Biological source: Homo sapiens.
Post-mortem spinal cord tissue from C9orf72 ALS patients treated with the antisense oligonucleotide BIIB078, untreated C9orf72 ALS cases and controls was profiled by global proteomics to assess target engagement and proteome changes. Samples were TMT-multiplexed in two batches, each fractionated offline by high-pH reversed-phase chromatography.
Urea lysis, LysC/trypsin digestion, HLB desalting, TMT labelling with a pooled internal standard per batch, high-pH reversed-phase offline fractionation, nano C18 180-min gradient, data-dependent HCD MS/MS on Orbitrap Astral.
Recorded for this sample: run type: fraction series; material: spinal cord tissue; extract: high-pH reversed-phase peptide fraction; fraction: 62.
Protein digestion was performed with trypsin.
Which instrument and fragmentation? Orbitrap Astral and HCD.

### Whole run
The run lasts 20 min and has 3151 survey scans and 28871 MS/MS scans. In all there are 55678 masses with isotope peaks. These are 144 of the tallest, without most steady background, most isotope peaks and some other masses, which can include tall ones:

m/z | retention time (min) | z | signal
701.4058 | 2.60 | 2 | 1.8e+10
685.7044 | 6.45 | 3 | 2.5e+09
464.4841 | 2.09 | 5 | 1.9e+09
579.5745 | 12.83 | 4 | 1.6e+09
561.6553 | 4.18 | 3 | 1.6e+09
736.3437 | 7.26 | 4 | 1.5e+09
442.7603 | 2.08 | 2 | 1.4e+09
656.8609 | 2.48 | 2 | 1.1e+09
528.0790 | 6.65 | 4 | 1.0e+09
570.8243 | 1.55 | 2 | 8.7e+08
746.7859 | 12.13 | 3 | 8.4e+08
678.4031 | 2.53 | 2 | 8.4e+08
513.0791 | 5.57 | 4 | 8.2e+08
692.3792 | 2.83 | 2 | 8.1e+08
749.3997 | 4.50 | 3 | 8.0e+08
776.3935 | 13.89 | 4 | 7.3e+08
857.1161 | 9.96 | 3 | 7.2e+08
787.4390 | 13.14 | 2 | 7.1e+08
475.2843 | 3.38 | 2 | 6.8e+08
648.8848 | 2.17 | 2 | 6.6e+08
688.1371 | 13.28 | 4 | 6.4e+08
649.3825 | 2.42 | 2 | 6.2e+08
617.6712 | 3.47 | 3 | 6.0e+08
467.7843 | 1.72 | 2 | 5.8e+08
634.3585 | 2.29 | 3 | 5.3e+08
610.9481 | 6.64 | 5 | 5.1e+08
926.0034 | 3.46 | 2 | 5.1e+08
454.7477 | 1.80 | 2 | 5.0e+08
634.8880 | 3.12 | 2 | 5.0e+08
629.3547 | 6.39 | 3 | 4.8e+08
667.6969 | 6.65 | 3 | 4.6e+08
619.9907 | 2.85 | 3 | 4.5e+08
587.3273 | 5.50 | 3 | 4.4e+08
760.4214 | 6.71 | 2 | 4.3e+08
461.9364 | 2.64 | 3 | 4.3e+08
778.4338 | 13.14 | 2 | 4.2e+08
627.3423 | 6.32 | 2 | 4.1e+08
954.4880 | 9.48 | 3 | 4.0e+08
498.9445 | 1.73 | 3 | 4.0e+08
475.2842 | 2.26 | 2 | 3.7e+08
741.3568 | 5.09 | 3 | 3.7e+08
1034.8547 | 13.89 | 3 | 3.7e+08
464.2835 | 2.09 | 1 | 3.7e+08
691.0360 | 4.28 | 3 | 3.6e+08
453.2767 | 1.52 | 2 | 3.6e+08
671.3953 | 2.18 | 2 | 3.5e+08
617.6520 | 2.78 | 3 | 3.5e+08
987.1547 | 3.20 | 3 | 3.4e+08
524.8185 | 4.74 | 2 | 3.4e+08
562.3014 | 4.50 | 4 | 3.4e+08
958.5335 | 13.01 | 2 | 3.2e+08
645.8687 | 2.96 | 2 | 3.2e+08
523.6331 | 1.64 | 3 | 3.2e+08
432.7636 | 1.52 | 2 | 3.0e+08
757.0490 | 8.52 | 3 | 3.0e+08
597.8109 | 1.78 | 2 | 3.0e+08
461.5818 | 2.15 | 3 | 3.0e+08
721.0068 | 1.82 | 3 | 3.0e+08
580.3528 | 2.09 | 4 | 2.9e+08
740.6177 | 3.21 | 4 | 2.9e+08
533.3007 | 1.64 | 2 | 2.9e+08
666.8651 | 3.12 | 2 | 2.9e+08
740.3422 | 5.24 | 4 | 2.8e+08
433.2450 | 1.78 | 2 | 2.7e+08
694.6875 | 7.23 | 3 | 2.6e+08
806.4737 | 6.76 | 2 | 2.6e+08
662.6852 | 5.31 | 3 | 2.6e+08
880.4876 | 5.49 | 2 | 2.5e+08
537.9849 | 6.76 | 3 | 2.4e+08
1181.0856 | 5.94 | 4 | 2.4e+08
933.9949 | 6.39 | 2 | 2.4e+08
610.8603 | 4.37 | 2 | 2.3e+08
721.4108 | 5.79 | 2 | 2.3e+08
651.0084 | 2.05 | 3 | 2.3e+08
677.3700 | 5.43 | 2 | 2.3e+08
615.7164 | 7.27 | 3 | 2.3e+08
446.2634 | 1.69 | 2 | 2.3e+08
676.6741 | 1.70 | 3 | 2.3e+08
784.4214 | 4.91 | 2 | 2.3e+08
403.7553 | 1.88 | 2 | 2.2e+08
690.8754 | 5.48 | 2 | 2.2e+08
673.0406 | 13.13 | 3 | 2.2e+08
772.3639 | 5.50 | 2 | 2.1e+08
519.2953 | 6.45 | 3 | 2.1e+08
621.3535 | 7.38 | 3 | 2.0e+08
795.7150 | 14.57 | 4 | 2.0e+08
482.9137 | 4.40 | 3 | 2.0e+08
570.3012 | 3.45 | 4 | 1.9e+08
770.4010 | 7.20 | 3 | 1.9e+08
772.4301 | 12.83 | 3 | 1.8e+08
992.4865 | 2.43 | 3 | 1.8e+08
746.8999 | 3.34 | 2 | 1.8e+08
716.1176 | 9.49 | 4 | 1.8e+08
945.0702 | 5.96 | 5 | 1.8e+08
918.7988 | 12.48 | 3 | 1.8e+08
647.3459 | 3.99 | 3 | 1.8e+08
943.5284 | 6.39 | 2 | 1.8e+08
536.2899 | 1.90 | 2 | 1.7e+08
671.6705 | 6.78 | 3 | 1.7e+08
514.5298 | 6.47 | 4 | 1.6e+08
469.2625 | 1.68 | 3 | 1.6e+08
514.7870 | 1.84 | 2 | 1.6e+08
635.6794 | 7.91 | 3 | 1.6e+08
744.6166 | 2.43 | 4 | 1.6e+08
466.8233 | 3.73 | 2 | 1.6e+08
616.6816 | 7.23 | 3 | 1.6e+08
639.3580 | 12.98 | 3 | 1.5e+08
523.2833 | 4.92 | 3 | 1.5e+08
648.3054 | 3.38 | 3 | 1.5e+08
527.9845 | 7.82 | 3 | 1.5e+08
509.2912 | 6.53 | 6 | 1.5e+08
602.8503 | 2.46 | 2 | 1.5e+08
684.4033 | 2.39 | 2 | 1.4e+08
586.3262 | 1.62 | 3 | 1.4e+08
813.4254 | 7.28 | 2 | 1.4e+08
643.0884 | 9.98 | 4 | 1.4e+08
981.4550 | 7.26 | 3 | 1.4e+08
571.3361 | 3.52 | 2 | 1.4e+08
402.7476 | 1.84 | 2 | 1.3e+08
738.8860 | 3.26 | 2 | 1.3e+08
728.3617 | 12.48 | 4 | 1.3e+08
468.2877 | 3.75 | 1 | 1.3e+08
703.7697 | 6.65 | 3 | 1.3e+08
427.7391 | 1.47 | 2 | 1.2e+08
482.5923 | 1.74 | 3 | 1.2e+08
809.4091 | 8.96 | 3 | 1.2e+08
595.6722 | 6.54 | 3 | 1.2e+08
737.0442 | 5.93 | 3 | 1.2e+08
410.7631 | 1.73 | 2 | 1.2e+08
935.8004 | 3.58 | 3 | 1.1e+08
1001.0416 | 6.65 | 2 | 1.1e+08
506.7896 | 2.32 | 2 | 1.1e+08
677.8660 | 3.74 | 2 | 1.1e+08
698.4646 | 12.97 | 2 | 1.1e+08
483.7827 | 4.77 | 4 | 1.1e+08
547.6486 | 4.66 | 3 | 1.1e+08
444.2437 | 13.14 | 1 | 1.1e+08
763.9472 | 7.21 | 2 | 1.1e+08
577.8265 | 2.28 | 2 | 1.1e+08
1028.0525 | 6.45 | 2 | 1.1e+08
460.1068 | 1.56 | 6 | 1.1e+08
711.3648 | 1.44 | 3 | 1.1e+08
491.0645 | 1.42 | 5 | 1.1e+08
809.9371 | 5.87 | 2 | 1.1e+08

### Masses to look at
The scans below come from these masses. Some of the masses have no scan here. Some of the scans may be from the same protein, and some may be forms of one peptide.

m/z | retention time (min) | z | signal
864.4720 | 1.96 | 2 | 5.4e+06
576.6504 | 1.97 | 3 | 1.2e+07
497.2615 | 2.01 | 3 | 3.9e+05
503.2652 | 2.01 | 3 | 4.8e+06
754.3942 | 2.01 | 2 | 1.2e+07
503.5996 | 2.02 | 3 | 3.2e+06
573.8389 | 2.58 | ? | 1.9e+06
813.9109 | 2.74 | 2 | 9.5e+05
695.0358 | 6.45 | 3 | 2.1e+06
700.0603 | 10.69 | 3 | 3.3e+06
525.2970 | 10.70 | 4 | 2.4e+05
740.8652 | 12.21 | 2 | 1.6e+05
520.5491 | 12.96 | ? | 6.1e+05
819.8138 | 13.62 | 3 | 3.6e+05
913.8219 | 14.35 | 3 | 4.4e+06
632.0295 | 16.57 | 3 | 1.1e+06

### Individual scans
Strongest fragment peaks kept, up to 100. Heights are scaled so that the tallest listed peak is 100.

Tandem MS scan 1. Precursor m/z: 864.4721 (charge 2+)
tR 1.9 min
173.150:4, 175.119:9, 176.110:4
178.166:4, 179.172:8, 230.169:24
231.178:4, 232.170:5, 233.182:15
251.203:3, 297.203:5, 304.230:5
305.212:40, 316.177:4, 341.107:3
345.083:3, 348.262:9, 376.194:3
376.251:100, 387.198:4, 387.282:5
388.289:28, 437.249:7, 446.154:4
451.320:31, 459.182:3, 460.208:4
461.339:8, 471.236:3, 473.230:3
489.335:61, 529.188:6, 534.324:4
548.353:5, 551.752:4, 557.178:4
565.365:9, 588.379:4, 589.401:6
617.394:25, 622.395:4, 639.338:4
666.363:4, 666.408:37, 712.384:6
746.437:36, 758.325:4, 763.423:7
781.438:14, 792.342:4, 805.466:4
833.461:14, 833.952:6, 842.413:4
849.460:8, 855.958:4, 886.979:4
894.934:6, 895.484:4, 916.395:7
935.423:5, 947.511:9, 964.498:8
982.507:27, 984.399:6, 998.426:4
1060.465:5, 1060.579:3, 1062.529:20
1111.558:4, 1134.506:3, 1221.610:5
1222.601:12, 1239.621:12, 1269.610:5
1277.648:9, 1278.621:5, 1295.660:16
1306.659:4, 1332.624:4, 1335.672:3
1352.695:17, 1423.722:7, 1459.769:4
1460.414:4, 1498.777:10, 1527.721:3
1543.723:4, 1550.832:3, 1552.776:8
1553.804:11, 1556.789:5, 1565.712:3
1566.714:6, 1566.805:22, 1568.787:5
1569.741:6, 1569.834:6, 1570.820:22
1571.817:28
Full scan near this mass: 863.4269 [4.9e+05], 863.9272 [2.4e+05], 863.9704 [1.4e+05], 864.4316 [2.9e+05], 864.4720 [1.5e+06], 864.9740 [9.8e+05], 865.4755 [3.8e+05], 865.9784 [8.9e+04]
Best match: (+304.21)-AIQESNDTNK(+304.21) (0.99)
What each peak is: tag ion at 305.21, a1 at 348.26, b1 at 376.25, int(ESND) at 446.15, y1 at 451.32, int(QESN) at 459.18, a2 at 461.34, b2 at 489.34, y2 at 565.37, a3 at 589.40, b3 at 617.39, y3 at 666.41, b4 at 746.44, y4-H2O at 763.42, y4 at 781.44, b5 at 833.46, parent-NH3^2+ at 855.96, y5 at 895.48, b6 at 947.51, y6-H2O at 964.50, y6 at 982.51, b7 at 1062.53, y7 at 1111.56, y8-H2O at 1221.61, y8-NH3 at 1222.60, y8 at 1239.62, b9 at 1277.65, y9-NH3 at 1335.67, y9 at 1352.70

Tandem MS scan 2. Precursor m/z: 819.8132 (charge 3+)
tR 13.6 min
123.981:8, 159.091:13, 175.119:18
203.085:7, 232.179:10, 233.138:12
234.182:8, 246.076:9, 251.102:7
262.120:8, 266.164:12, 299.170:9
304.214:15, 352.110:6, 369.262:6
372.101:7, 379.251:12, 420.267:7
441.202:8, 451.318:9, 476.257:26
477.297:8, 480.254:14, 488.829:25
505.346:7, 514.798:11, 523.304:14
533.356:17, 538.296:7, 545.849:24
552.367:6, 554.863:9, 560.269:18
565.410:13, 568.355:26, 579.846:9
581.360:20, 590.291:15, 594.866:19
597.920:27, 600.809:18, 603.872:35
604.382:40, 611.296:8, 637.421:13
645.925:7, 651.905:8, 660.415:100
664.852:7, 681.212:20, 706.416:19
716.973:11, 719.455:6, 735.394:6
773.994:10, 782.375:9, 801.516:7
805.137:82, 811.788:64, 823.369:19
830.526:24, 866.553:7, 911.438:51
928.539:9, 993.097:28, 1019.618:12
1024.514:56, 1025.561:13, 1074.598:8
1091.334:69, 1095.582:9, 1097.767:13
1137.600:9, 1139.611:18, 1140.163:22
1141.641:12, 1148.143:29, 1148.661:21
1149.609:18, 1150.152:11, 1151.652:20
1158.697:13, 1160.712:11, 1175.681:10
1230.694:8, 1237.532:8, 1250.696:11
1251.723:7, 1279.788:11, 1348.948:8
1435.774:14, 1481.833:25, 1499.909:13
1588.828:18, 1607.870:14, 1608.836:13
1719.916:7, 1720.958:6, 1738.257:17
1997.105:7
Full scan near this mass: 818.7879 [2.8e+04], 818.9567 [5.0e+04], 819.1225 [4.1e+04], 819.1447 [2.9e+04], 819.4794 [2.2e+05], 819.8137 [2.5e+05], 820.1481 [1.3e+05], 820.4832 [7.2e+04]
Best match: (+304.21)-K(+304.21)LGNNALLLNSVMSAFR with an M+1 precursor (0.99)
What each peak is: y1 at 175.12, int(NAL) at 299.17, b1^2+ at 369.26, y4 at 480.25, b5^2+ at 568.36, b6-H2O^2+ at 594.87, b6^2+ at 603.87, y5 at 611.30, b7-NH3^2+ at 651.91, b7^2+ at 660.42, b8^2+ at 716.97, b10^2+ at 830.53, y8 at 911.44, y9 at 1024.51, y10 at 1137.60, b16^2+ at 1141.64, y11 at 1250.70, y13 at 1435.77, y15-H2O at 1588.83, y16 at 1719.92

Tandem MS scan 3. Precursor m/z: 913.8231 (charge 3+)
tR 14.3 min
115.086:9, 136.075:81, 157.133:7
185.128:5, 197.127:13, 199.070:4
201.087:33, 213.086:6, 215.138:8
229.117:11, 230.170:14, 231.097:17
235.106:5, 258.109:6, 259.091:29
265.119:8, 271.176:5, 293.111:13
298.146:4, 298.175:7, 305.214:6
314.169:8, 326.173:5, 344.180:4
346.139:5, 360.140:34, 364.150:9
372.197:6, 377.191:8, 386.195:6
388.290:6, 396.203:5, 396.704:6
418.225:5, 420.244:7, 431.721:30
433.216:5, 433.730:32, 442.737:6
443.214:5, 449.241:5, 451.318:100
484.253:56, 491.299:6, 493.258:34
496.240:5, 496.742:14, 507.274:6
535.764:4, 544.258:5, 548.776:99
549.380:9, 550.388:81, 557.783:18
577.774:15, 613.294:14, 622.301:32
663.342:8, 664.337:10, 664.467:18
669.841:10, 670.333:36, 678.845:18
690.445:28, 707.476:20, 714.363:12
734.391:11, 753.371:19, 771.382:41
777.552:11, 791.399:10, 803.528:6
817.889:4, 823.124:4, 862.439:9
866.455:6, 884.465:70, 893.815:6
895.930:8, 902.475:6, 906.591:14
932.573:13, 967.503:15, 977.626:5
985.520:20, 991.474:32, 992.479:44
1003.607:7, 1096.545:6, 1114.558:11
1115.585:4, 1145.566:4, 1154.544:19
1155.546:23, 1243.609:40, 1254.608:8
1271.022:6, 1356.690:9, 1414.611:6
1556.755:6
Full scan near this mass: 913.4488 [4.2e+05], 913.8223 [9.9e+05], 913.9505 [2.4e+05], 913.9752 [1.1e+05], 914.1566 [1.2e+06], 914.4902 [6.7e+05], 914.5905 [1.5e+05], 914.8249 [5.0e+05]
Best match: (+304.21)-DSYTLTEELAEYAEIRVK(+304.21) with an M+1 precursor (0.90)
What each peak is: imm(Y) at 136.08, tag ion at 305.21, int(ELA) at 314.17, int(LTE-H2O) at 326.17, int(LTE) at 344.18, int(AEY-H2O) at 346.14, int(TEE) at 360.14, int(AEY) at 364.15, b1 at 420.24, int(EELA) at 443.21, y1 at 451.32, b2 at 507.27, y2 at 550.39, b3 at 670.33, b4-H2O at 753.37, b4 at 771.38, b5-H2O at 866.46, b5 at 884.47, b6-H2O at 967.50, b6 at 985.52, b7-H2O at 1096.55, b7 at 1114.56, b8 at 1243.61, b9 at 1356.69, b11 at 1556.76

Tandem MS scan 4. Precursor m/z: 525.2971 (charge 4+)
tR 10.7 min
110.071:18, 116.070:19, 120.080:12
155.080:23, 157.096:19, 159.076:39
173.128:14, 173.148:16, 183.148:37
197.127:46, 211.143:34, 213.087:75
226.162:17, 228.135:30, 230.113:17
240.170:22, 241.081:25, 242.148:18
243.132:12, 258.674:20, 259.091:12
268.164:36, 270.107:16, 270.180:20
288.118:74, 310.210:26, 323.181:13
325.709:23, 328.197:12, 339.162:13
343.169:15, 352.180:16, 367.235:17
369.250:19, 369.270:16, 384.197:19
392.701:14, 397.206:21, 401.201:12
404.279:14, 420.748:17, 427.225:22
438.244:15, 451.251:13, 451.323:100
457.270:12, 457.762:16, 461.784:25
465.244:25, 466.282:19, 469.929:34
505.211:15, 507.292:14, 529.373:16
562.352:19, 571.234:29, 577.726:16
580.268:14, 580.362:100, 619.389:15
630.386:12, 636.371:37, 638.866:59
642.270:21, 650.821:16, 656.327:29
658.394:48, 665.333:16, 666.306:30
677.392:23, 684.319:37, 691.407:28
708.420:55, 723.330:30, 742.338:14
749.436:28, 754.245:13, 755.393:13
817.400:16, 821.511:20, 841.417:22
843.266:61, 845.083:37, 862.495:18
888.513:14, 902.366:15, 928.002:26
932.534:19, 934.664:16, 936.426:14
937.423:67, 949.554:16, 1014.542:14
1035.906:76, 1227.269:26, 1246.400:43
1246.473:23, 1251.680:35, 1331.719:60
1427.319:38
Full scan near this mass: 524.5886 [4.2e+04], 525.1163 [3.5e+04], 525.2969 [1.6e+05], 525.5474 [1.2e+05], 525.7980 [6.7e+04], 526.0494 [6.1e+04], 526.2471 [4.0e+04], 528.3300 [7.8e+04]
Best match: SAELPDAVGPIVQLQEK(+304.21) (0.99)
What each peak is: b2 at 159.08, y1^2+ at 226.16, int(AVG) at 228.14, int(GPI) at 268.16, b3-H2O at 270.11, b3 at 288.12, int(PIV) at 310.21, int(VGPI) at 367.24, int(LPDA) at 397.21, b4 at 401.20, y1 at 451.32, y5-H2O^2+ at 466.28, y2-H2O at 562.35, y2 at 580.36, a7 at 656.33, y9^2+ at 658.39, b7-H2O at 666.31, b7 at 684.32, y3-NH3 at 691.41, y3 at 708.42, y4 at 821.51, y5-NH3 at 932.53, y5 at 949.55

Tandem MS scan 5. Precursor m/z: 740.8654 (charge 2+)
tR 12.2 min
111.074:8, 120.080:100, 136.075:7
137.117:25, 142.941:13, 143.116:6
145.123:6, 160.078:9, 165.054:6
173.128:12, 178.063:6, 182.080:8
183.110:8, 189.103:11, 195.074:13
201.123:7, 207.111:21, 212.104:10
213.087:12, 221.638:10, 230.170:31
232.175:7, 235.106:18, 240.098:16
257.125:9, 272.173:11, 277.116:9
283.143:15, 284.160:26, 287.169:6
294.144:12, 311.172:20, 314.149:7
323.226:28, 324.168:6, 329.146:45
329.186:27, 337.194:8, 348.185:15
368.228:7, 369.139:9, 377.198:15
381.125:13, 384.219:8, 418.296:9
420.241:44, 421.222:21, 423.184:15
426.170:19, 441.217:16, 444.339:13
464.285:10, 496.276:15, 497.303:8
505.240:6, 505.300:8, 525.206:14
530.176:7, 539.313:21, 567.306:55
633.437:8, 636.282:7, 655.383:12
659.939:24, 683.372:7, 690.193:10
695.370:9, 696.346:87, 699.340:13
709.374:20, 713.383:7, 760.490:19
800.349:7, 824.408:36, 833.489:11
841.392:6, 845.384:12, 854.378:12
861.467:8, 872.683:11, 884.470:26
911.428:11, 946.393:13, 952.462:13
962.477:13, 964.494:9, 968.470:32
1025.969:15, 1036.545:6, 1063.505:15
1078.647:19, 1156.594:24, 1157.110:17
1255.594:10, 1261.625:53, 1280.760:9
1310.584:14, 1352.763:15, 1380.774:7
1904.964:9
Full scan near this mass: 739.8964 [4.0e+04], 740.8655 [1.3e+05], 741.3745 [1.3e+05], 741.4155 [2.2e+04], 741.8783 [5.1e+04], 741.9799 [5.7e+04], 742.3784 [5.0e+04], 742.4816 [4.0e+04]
Best match: (+304.21)-DFEQQLSFY (0.99)
What each peak is: imm(F) at 120.08, imm(Y) at 136.08, y1 at 182.08, y2 at 329.15, b1 at 420.24, a2 at 539.31, b2 at 567.31, b3 at 696.35, b4 at 824.41, b5 at 952.46

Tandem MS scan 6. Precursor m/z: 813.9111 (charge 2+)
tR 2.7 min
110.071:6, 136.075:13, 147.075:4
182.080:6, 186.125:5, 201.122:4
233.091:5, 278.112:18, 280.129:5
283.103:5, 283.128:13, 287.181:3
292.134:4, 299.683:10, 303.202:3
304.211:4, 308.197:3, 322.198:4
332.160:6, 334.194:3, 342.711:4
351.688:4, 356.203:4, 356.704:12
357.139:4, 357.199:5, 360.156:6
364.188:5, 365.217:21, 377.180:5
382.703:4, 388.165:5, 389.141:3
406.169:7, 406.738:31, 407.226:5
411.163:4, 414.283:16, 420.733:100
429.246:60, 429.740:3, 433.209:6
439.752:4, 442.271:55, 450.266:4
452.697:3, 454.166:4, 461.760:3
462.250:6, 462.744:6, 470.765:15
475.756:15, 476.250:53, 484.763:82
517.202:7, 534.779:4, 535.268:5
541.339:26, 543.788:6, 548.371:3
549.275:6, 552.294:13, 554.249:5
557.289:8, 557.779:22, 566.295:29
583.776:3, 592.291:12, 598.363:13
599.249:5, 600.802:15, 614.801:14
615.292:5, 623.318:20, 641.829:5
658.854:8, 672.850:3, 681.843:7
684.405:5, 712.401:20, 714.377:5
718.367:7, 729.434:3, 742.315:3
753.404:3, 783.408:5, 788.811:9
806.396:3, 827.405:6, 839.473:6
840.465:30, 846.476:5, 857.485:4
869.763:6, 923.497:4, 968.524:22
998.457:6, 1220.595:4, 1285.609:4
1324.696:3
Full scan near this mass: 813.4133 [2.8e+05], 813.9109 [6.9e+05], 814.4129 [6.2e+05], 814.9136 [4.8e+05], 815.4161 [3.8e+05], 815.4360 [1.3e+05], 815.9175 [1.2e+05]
Best match: (+304.21)-HVGNQQYNVTY (0.99)
What each peak is: imm(H) at 110.07, imm(Y) at 136.08, y1 at 182.08, int(VT) at 201.12, int(YN) at 278.11, y2 at 283.13, y3-H2O at 364.19, int(YNV) at 377.18, int(QYN) at 406.17, a1 at 414.28, b5^2+ at 420.73, b1 at 442.27, b6-H2O^2+ at 475.76, b6-NH3^2+ at 476.25, b6^2+ at 484.76, b2 at 541.34, b7-H2O^2+ at 557.29, b7-NH3^2+ at 557.78, b7^2+ at 566.30, b3 at 598.36, b8-NH3^2+ at 614.80, b8^2+ at 623.32, b9^2+ at 672.85, a4 at 684.41, b4 at 712.40, b10-H2O^2+ at 714.38, b5 at 840.47, b6 at 968.52

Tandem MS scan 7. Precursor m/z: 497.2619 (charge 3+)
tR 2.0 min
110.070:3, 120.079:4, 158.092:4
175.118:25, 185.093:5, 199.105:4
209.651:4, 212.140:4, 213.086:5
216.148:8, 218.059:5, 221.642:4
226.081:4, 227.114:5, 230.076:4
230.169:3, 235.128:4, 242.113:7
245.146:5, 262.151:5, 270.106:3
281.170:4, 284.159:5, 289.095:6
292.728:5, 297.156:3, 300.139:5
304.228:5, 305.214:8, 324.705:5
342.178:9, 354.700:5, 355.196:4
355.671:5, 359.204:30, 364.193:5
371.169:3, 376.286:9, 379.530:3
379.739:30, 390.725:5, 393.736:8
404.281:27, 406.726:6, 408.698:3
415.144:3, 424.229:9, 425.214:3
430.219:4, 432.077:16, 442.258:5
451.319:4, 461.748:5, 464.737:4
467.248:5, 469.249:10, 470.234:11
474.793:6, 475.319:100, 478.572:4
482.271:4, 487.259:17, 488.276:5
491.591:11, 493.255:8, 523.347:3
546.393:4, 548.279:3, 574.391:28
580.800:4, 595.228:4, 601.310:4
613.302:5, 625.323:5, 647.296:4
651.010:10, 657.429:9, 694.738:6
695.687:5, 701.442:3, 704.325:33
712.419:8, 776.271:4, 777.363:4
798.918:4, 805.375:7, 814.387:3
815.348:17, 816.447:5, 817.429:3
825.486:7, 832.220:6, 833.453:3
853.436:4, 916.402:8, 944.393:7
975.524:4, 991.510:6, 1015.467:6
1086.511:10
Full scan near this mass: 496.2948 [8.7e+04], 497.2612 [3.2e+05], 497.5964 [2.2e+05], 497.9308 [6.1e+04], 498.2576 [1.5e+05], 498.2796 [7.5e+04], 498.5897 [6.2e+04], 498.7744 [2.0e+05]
Best match: (+304.21)-VAVTE(-18.01)GC(+57.02)QPSR (0.55); (+304.21)-VAVT(-18.01)EGC(+57.02)QPSR (0.35)
Too few site-determining ions to place the modification firmly.
What each peak is (top candidate): y1-NH3 at 158.09, y1 at 175.12, int(PS) at 185.09, int(TE(-18.01)) at 213.09, int(GC(+57.02)) at 218.06, y4-H2O^2+ at 235.13, y2 at 262.15, int(C(+57.02)Q) at 289.10, tag ion at 305.21, y3-NH3 at 342.18, y3 at 359.20, a1 at 376.29, b1 at 404.28, y4-H2O at 469.25, y4-NH3 at 470.23, b2 at 475.32, y4 at 487.26, parent-NH3^3+ at 491.59, a3 at 546.39, b3 at 574.39, y5 at 647.30, b4-H2O at 657.43, y6 at 704.33, y7 at 815.35, b6-H2O at 825.49, y8 at 916.40, y9 at 1015.47, y10 at 1086.51

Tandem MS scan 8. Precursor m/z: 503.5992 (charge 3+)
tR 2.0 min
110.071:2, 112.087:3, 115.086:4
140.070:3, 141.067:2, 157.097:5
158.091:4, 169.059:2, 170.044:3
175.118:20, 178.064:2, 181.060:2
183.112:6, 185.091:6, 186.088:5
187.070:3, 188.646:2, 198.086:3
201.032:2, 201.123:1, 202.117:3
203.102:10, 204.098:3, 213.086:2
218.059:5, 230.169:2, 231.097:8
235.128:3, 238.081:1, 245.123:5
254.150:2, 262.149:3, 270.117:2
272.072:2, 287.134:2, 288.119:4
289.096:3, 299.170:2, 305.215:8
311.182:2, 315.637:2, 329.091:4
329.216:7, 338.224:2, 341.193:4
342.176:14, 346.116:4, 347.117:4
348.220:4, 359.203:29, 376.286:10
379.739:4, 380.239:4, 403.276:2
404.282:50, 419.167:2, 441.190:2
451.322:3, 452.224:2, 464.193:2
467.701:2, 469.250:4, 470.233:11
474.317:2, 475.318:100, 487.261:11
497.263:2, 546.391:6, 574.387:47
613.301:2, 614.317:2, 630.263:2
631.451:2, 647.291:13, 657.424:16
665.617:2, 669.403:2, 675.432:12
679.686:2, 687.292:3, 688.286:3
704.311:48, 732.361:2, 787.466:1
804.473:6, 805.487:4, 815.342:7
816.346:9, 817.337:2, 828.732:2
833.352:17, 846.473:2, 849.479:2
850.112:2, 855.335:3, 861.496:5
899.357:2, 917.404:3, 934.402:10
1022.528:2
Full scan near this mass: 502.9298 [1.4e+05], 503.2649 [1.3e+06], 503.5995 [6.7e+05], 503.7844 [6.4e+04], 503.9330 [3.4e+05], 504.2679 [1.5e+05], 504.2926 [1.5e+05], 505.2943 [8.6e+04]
Best match: (+304.21)-VAVTEGC(+57.02)QPSR with an M+1 precursor (0.99)
What each peak is: imm(R-NH3) at 112.09, int(PS-CO) at 157.10, y1-NH3 at 158.09, int(EG-H2O) at 169.06, y1 at 175.12, int(VT-H2O) at 183.11, int(PS) at 185.09, int(EG) at 187.07, int(VT) at 201.12, int(TE-CO) at 203.10, int(TE-H2O) at 213.09, int(GC(+57.02)) at 218.06, int(TE) at 231.10, y4-H2O^2+ at 235.13, y2-NH3 at 245.12, y2 at 262.15, int(TEG) at 288.12, int(C(+57.02)Q) at 289.10, tag ion at 305.22, y5-NH3^2+ at 315.64, y3-H2O at 341.19, y3-NH3 at 342.18, int(GC(+57.02)Q) at 346.12, y3 at 359.20, a1 at 376.29, b1 at 404.28, y8^2+ at 467.70, y4-H2O at 469.25, y4-NH3 at 470.23, b2 at 475.32, y4 at 487.26, parent-H2O^3+ at 497.26, a3 at 546.39, b3 at 574.39, y5-NH3 at 630.26, y5 at 647.29, b4-H2O at 657.42, b4 at 675.43, y6-NH3 at 687.29, y6 at 704.31, b5 at 804.47, y7-H2O at 815.34, y7-H2O isotope at 816.35, y7 at 833.35, b6 at 861.50, y8 at 934.40

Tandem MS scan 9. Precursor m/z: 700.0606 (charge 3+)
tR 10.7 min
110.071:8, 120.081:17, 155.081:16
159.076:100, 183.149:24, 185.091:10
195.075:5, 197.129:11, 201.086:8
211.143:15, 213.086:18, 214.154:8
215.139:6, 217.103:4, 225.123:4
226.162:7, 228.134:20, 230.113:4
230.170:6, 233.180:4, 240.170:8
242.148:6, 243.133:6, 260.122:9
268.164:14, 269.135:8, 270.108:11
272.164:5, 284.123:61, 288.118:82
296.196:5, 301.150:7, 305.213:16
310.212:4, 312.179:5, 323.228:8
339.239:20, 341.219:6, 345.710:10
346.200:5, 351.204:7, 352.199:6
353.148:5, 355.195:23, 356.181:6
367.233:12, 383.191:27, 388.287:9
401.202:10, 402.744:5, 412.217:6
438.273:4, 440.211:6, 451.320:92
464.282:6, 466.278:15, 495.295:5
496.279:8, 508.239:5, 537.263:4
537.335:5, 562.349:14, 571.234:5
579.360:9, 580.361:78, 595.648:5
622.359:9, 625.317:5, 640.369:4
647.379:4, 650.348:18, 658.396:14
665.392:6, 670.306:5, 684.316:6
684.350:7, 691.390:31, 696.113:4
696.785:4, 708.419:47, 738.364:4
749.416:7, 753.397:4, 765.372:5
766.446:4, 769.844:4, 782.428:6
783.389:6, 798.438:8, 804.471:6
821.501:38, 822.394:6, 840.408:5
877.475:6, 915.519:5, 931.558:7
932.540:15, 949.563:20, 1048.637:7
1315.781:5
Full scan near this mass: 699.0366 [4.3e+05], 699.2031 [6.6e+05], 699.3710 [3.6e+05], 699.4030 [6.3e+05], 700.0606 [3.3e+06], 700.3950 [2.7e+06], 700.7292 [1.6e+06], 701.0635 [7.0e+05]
Same neutral mass as scan 4, at another charge and at about the same time. The peaks in common include scan 4's b7, y1, y1^2+, y2, y3, y4, y5 and y9^2+.
Best match: SAELPDAVGPIVQLQEK(+304.21) (0.99)
What each peak is: int(GP) at 155.08, b2 at 159.08, int(LP-CO) at 183.15, int(PD-CO) at 185.09, int(AE) at 201.09, int(LP) at 211.14, int(PD) at 213.09, int(QL-CO) at 214.15, int(EL-CO) at 215.14, int(EL-H2O) at 225.12, y1^2+ at 226.16, int(VQ) at 228.13, int(QL) at 242.15, int(EL) at 243.13, a3 at 260.12, int(GPI) at 268.16, b3-H2O at 270.11, int(PDA) at 284.12, b3 at 288.12, tag ion at 305.21, int(PIV) at 310.21, int(IVQ) at 341.22, y3-H2O^2+ at 345.71, y3-NH3^2+ at 346.20, int(VGPI) at 367.23, b4-H2O at 383.19, b4 at 401.20, y4-NH3^2+ at 402.74, int(PIVQ) at 438.27, int(PDAVG) at 440.21, y1 at 451.32, y5-H2O^2+ at 466.28, int(PDAVGP) at 537.26, y2-H2O at 562.35, y2 at 580.36, y9^2+ at 658.40, b7 at 684.32, y3-NH3 at 691.39, y3 at 708.42, b8-H2O at 765.37, b8 at 783.39, y4-NH3 at 804.47, y4 at 821.50, b9-H2O at 822.39, b9 at 840.41, y5-H2O at 931.56, y5-NH3 at 932.54, y5 at 949.56, y6 at 1048.64, y9 at 1315.78

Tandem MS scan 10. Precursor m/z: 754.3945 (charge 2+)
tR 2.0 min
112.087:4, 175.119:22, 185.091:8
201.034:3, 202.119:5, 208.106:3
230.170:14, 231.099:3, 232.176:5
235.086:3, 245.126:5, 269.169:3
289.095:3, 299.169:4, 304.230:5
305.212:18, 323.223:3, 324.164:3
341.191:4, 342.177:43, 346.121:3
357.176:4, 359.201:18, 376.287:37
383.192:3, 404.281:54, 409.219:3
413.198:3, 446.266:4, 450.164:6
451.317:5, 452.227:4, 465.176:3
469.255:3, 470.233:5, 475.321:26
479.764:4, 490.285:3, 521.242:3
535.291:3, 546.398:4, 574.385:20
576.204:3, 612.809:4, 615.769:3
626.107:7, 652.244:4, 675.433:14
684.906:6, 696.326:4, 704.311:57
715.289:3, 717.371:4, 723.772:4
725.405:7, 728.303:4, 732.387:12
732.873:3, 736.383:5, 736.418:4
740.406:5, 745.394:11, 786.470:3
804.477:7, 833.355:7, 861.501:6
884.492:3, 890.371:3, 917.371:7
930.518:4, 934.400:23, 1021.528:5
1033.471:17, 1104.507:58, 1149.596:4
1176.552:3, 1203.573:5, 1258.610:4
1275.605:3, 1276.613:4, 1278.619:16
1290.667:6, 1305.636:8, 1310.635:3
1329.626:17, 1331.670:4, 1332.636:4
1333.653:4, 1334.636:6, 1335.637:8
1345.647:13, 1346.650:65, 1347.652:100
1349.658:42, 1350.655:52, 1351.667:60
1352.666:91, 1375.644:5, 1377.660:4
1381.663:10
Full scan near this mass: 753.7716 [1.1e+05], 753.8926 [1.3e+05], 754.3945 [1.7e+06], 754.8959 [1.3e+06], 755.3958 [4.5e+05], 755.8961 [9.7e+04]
Best match: (+304.21)-VAVTEGC(+57.02)QPSR (0.99)
What each peak is: imm(R-NH3) at 112.09, y1 at 175.12, y2-NH3 at 245.13, tag ion at 305.21, y3-H2O at 341.19, y3-NH3 at 342.18, y3 at 359.20, a1 at 376.29, b1 at 404.28, y4-H2O at 469.26, y4-NH3 at 470.23, b2 at 475.32, a3 at 546.40, b3 at 574.39, b4 at 675.43, y6 at 704.31, parent-H2O^2+ at 745.39, b5-H2O at 786.47, b5 at 804.48, y7 at 833.36, b6 at 861.50, y8-NH3 at 917.37, y8 at 934.40, b7 at 1021.53, y9 at 1033.47, y10 at 1104.51, b8 at 1149.60, b10 at 1333.65

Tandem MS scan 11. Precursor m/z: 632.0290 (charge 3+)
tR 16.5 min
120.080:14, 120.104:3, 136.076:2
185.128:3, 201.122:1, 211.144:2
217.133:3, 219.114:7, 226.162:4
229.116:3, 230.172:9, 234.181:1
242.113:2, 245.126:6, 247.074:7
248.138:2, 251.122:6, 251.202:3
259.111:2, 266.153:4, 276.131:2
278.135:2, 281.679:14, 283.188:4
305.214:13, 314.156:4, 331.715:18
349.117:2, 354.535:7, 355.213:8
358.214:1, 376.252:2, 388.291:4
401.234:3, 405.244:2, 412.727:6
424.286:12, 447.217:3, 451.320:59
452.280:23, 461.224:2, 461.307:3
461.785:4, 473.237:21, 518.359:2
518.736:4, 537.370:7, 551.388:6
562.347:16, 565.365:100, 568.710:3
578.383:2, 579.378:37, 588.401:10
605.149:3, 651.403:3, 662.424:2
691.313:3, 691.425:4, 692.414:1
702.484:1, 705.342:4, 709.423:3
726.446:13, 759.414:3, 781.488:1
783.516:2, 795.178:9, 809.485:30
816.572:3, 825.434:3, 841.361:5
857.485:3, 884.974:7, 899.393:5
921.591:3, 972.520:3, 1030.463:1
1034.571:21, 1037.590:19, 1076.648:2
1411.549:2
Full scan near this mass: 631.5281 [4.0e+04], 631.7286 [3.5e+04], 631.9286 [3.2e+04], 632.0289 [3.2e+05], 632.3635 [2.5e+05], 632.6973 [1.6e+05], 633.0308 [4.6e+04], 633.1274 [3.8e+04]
Best match: (+304.21)-FLPFLDMFQK(+304.21) (0.99)
What each peak is: imm(F) at 120.08, int(LD-CO) at 201.12, int(LP) at 211.14, int(PF-CO) at 217.13, y1^2+ at 226.16, int(LD) at 229.12, int(PF) at 245.13, int(DM) at 247.07, int(FQ-CO) at 248.14, int(FQ) at 276.13, y2-NH3^2+ at 281.68, tag ion at 305.21, y3-NH3^2+ at 355.21, int(LPF) at 358.21, a1 at 424.29, y1 at 451.32, b1 at 452.28, int(PFLD) at 473.24, a2 at 537.37, y2-NH3 at 562.35, b2 at 565.37, y2 at 579.38, b3 at 662.42, y3-NH3 at 709.42, y3 at 726.45, a4 at 781.49, b4 at 809.49, y4 at 857.49, y5 at 972.52, b6 at 1037.59

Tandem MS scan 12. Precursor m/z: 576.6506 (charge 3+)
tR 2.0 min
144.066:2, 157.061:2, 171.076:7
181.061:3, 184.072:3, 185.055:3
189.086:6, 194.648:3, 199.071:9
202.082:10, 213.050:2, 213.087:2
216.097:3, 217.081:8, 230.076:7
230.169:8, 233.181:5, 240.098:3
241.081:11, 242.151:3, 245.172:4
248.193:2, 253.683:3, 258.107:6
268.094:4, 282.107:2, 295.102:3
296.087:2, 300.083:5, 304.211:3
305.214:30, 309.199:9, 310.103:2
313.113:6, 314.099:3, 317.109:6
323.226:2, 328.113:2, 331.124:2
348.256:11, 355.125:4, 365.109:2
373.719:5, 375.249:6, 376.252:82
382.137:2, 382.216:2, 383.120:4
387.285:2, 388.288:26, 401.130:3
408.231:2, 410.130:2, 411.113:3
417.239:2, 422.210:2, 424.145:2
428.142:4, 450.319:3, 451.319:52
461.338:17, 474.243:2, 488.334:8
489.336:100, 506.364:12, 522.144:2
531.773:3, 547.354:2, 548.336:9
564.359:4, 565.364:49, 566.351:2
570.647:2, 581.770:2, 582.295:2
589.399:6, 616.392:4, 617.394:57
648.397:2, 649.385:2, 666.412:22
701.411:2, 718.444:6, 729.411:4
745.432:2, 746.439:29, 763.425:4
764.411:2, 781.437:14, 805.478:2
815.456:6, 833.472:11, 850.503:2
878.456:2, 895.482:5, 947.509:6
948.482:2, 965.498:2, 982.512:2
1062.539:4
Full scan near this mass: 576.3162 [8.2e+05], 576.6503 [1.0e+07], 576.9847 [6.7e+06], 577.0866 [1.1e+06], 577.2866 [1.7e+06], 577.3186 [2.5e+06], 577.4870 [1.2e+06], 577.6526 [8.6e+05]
The same neutral mass as scan 1, at another charge and at about the same time. The peaks in common include scan 1's b6, b7, y1, y2, y3, y4, y5 and y6.
Best match: (+304.21)-AIQESNDTNK(+304.21) (0.99)
What each peak is: int(SN-H2O) at 184.07, int(ES-CO) at 189.09, int(ES-H2O) at 199.07, int(SN) at 202.08, int(TN) at 216.10, int(ES) at 217.08, int(ND) at 230.08, int(QE-H2O) at 240.10, int(IQ) at 242.15, int(QE) at 258.11, tag ion at 305.21, int(ESN-H2O) at 313.11, int(SND) at 317.11, int(ESN) at 331.12, a1 at 348.26, b1 at 376.25, y4-H2O^2+ at 382.22, y1 at 451.32, a2 at 461.34, b2 at 489.34, y2-H2O at 547.35, y2-NH3 at 548.34, y2 at 565.36, parent-H2O^3+ at 570.65, a3 at 589.40, b3 at 617.39, y3-H2O at 648.40, y3-NH3 at 649.39, y3 at 666.41, a4 at 718.44, b4-NH3 at 729.41, b4 at 746.44, y4-H2O at 763.43, y4-NH3 at 764.41, y4 at 781.44, a5 at 805.48, b5-H2O at 815.46, b5 at 833.47, y5-NH3 at 878.46, y5 at 895.48, b6 at 947.51, y6 at 982.51, b7 at 1062.54

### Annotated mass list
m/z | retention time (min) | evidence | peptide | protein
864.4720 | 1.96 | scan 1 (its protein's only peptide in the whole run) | (+304.21)-AIQESNDTNK(+304.21) | C18orf32 (rests on one peptide)
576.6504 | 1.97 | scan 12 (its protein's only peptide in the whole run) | (+304.21)-AIQESNDTNK(+304.21) | C18orf32 (rests on one peptide)
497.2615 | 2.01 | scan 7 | (+304.21)-VAVTE(-18.01)GC(+57.02)QPSR (site uncertain) | FLNB
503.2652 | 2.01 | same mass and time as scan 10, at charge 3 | (+304.21)-VAVTEGC(+57.02)QPSR | FLNB
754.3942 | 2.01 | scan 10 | (+304.21)-VAVTEGC(+57.02)QPSR | FLNB
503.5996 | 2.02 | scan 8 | (+304.21)-VAVTEGC(+57.02)QPSR with an M+1 precursor | FLNB
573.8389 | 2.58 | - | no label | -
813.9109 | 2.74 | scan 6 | (+304.21)-HVGNQQYNVTY | FLNB
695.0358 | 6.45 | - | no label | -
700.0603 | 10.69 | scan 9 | SAELPDAVGPIVQLQEK(+304.21) | QKI
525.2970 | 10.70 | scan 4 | SAELPDAVGPIVQLQEK(+304.21) | QKI
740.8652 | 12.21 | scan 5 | (+304.21)-DFEQQLSFY | VPS35L
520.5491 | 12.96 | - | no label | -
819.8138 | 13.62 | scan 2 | (+304.21)-K(+304.21)LGNNALLLNSVMSAFR with an M+1 precursor | VPS35L
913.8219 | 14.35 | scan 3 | (+304.21)-DSYTLTEELAEYAEIRVK(+304.21) with an M+1 precursor | MAG
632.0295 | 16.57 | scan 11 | (+304.21)-FLPFLDMFQK(+304.21) | VPS35L

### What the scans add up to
- Scans 2, 5 and 11: 3 peptides of VPS35 endosomal protein-sorting factor-like (VPS35L, Q7Z3J2). These scans cover residues 420-436, 569-578 and 649-657 of its 963 residues.
- Scans 6, 7, 8 and 10: 2 peptides of Filamin-B (FLNB, O75369). These scans cover residues 1320-1330 and 2563-2573 of its 2602 residues.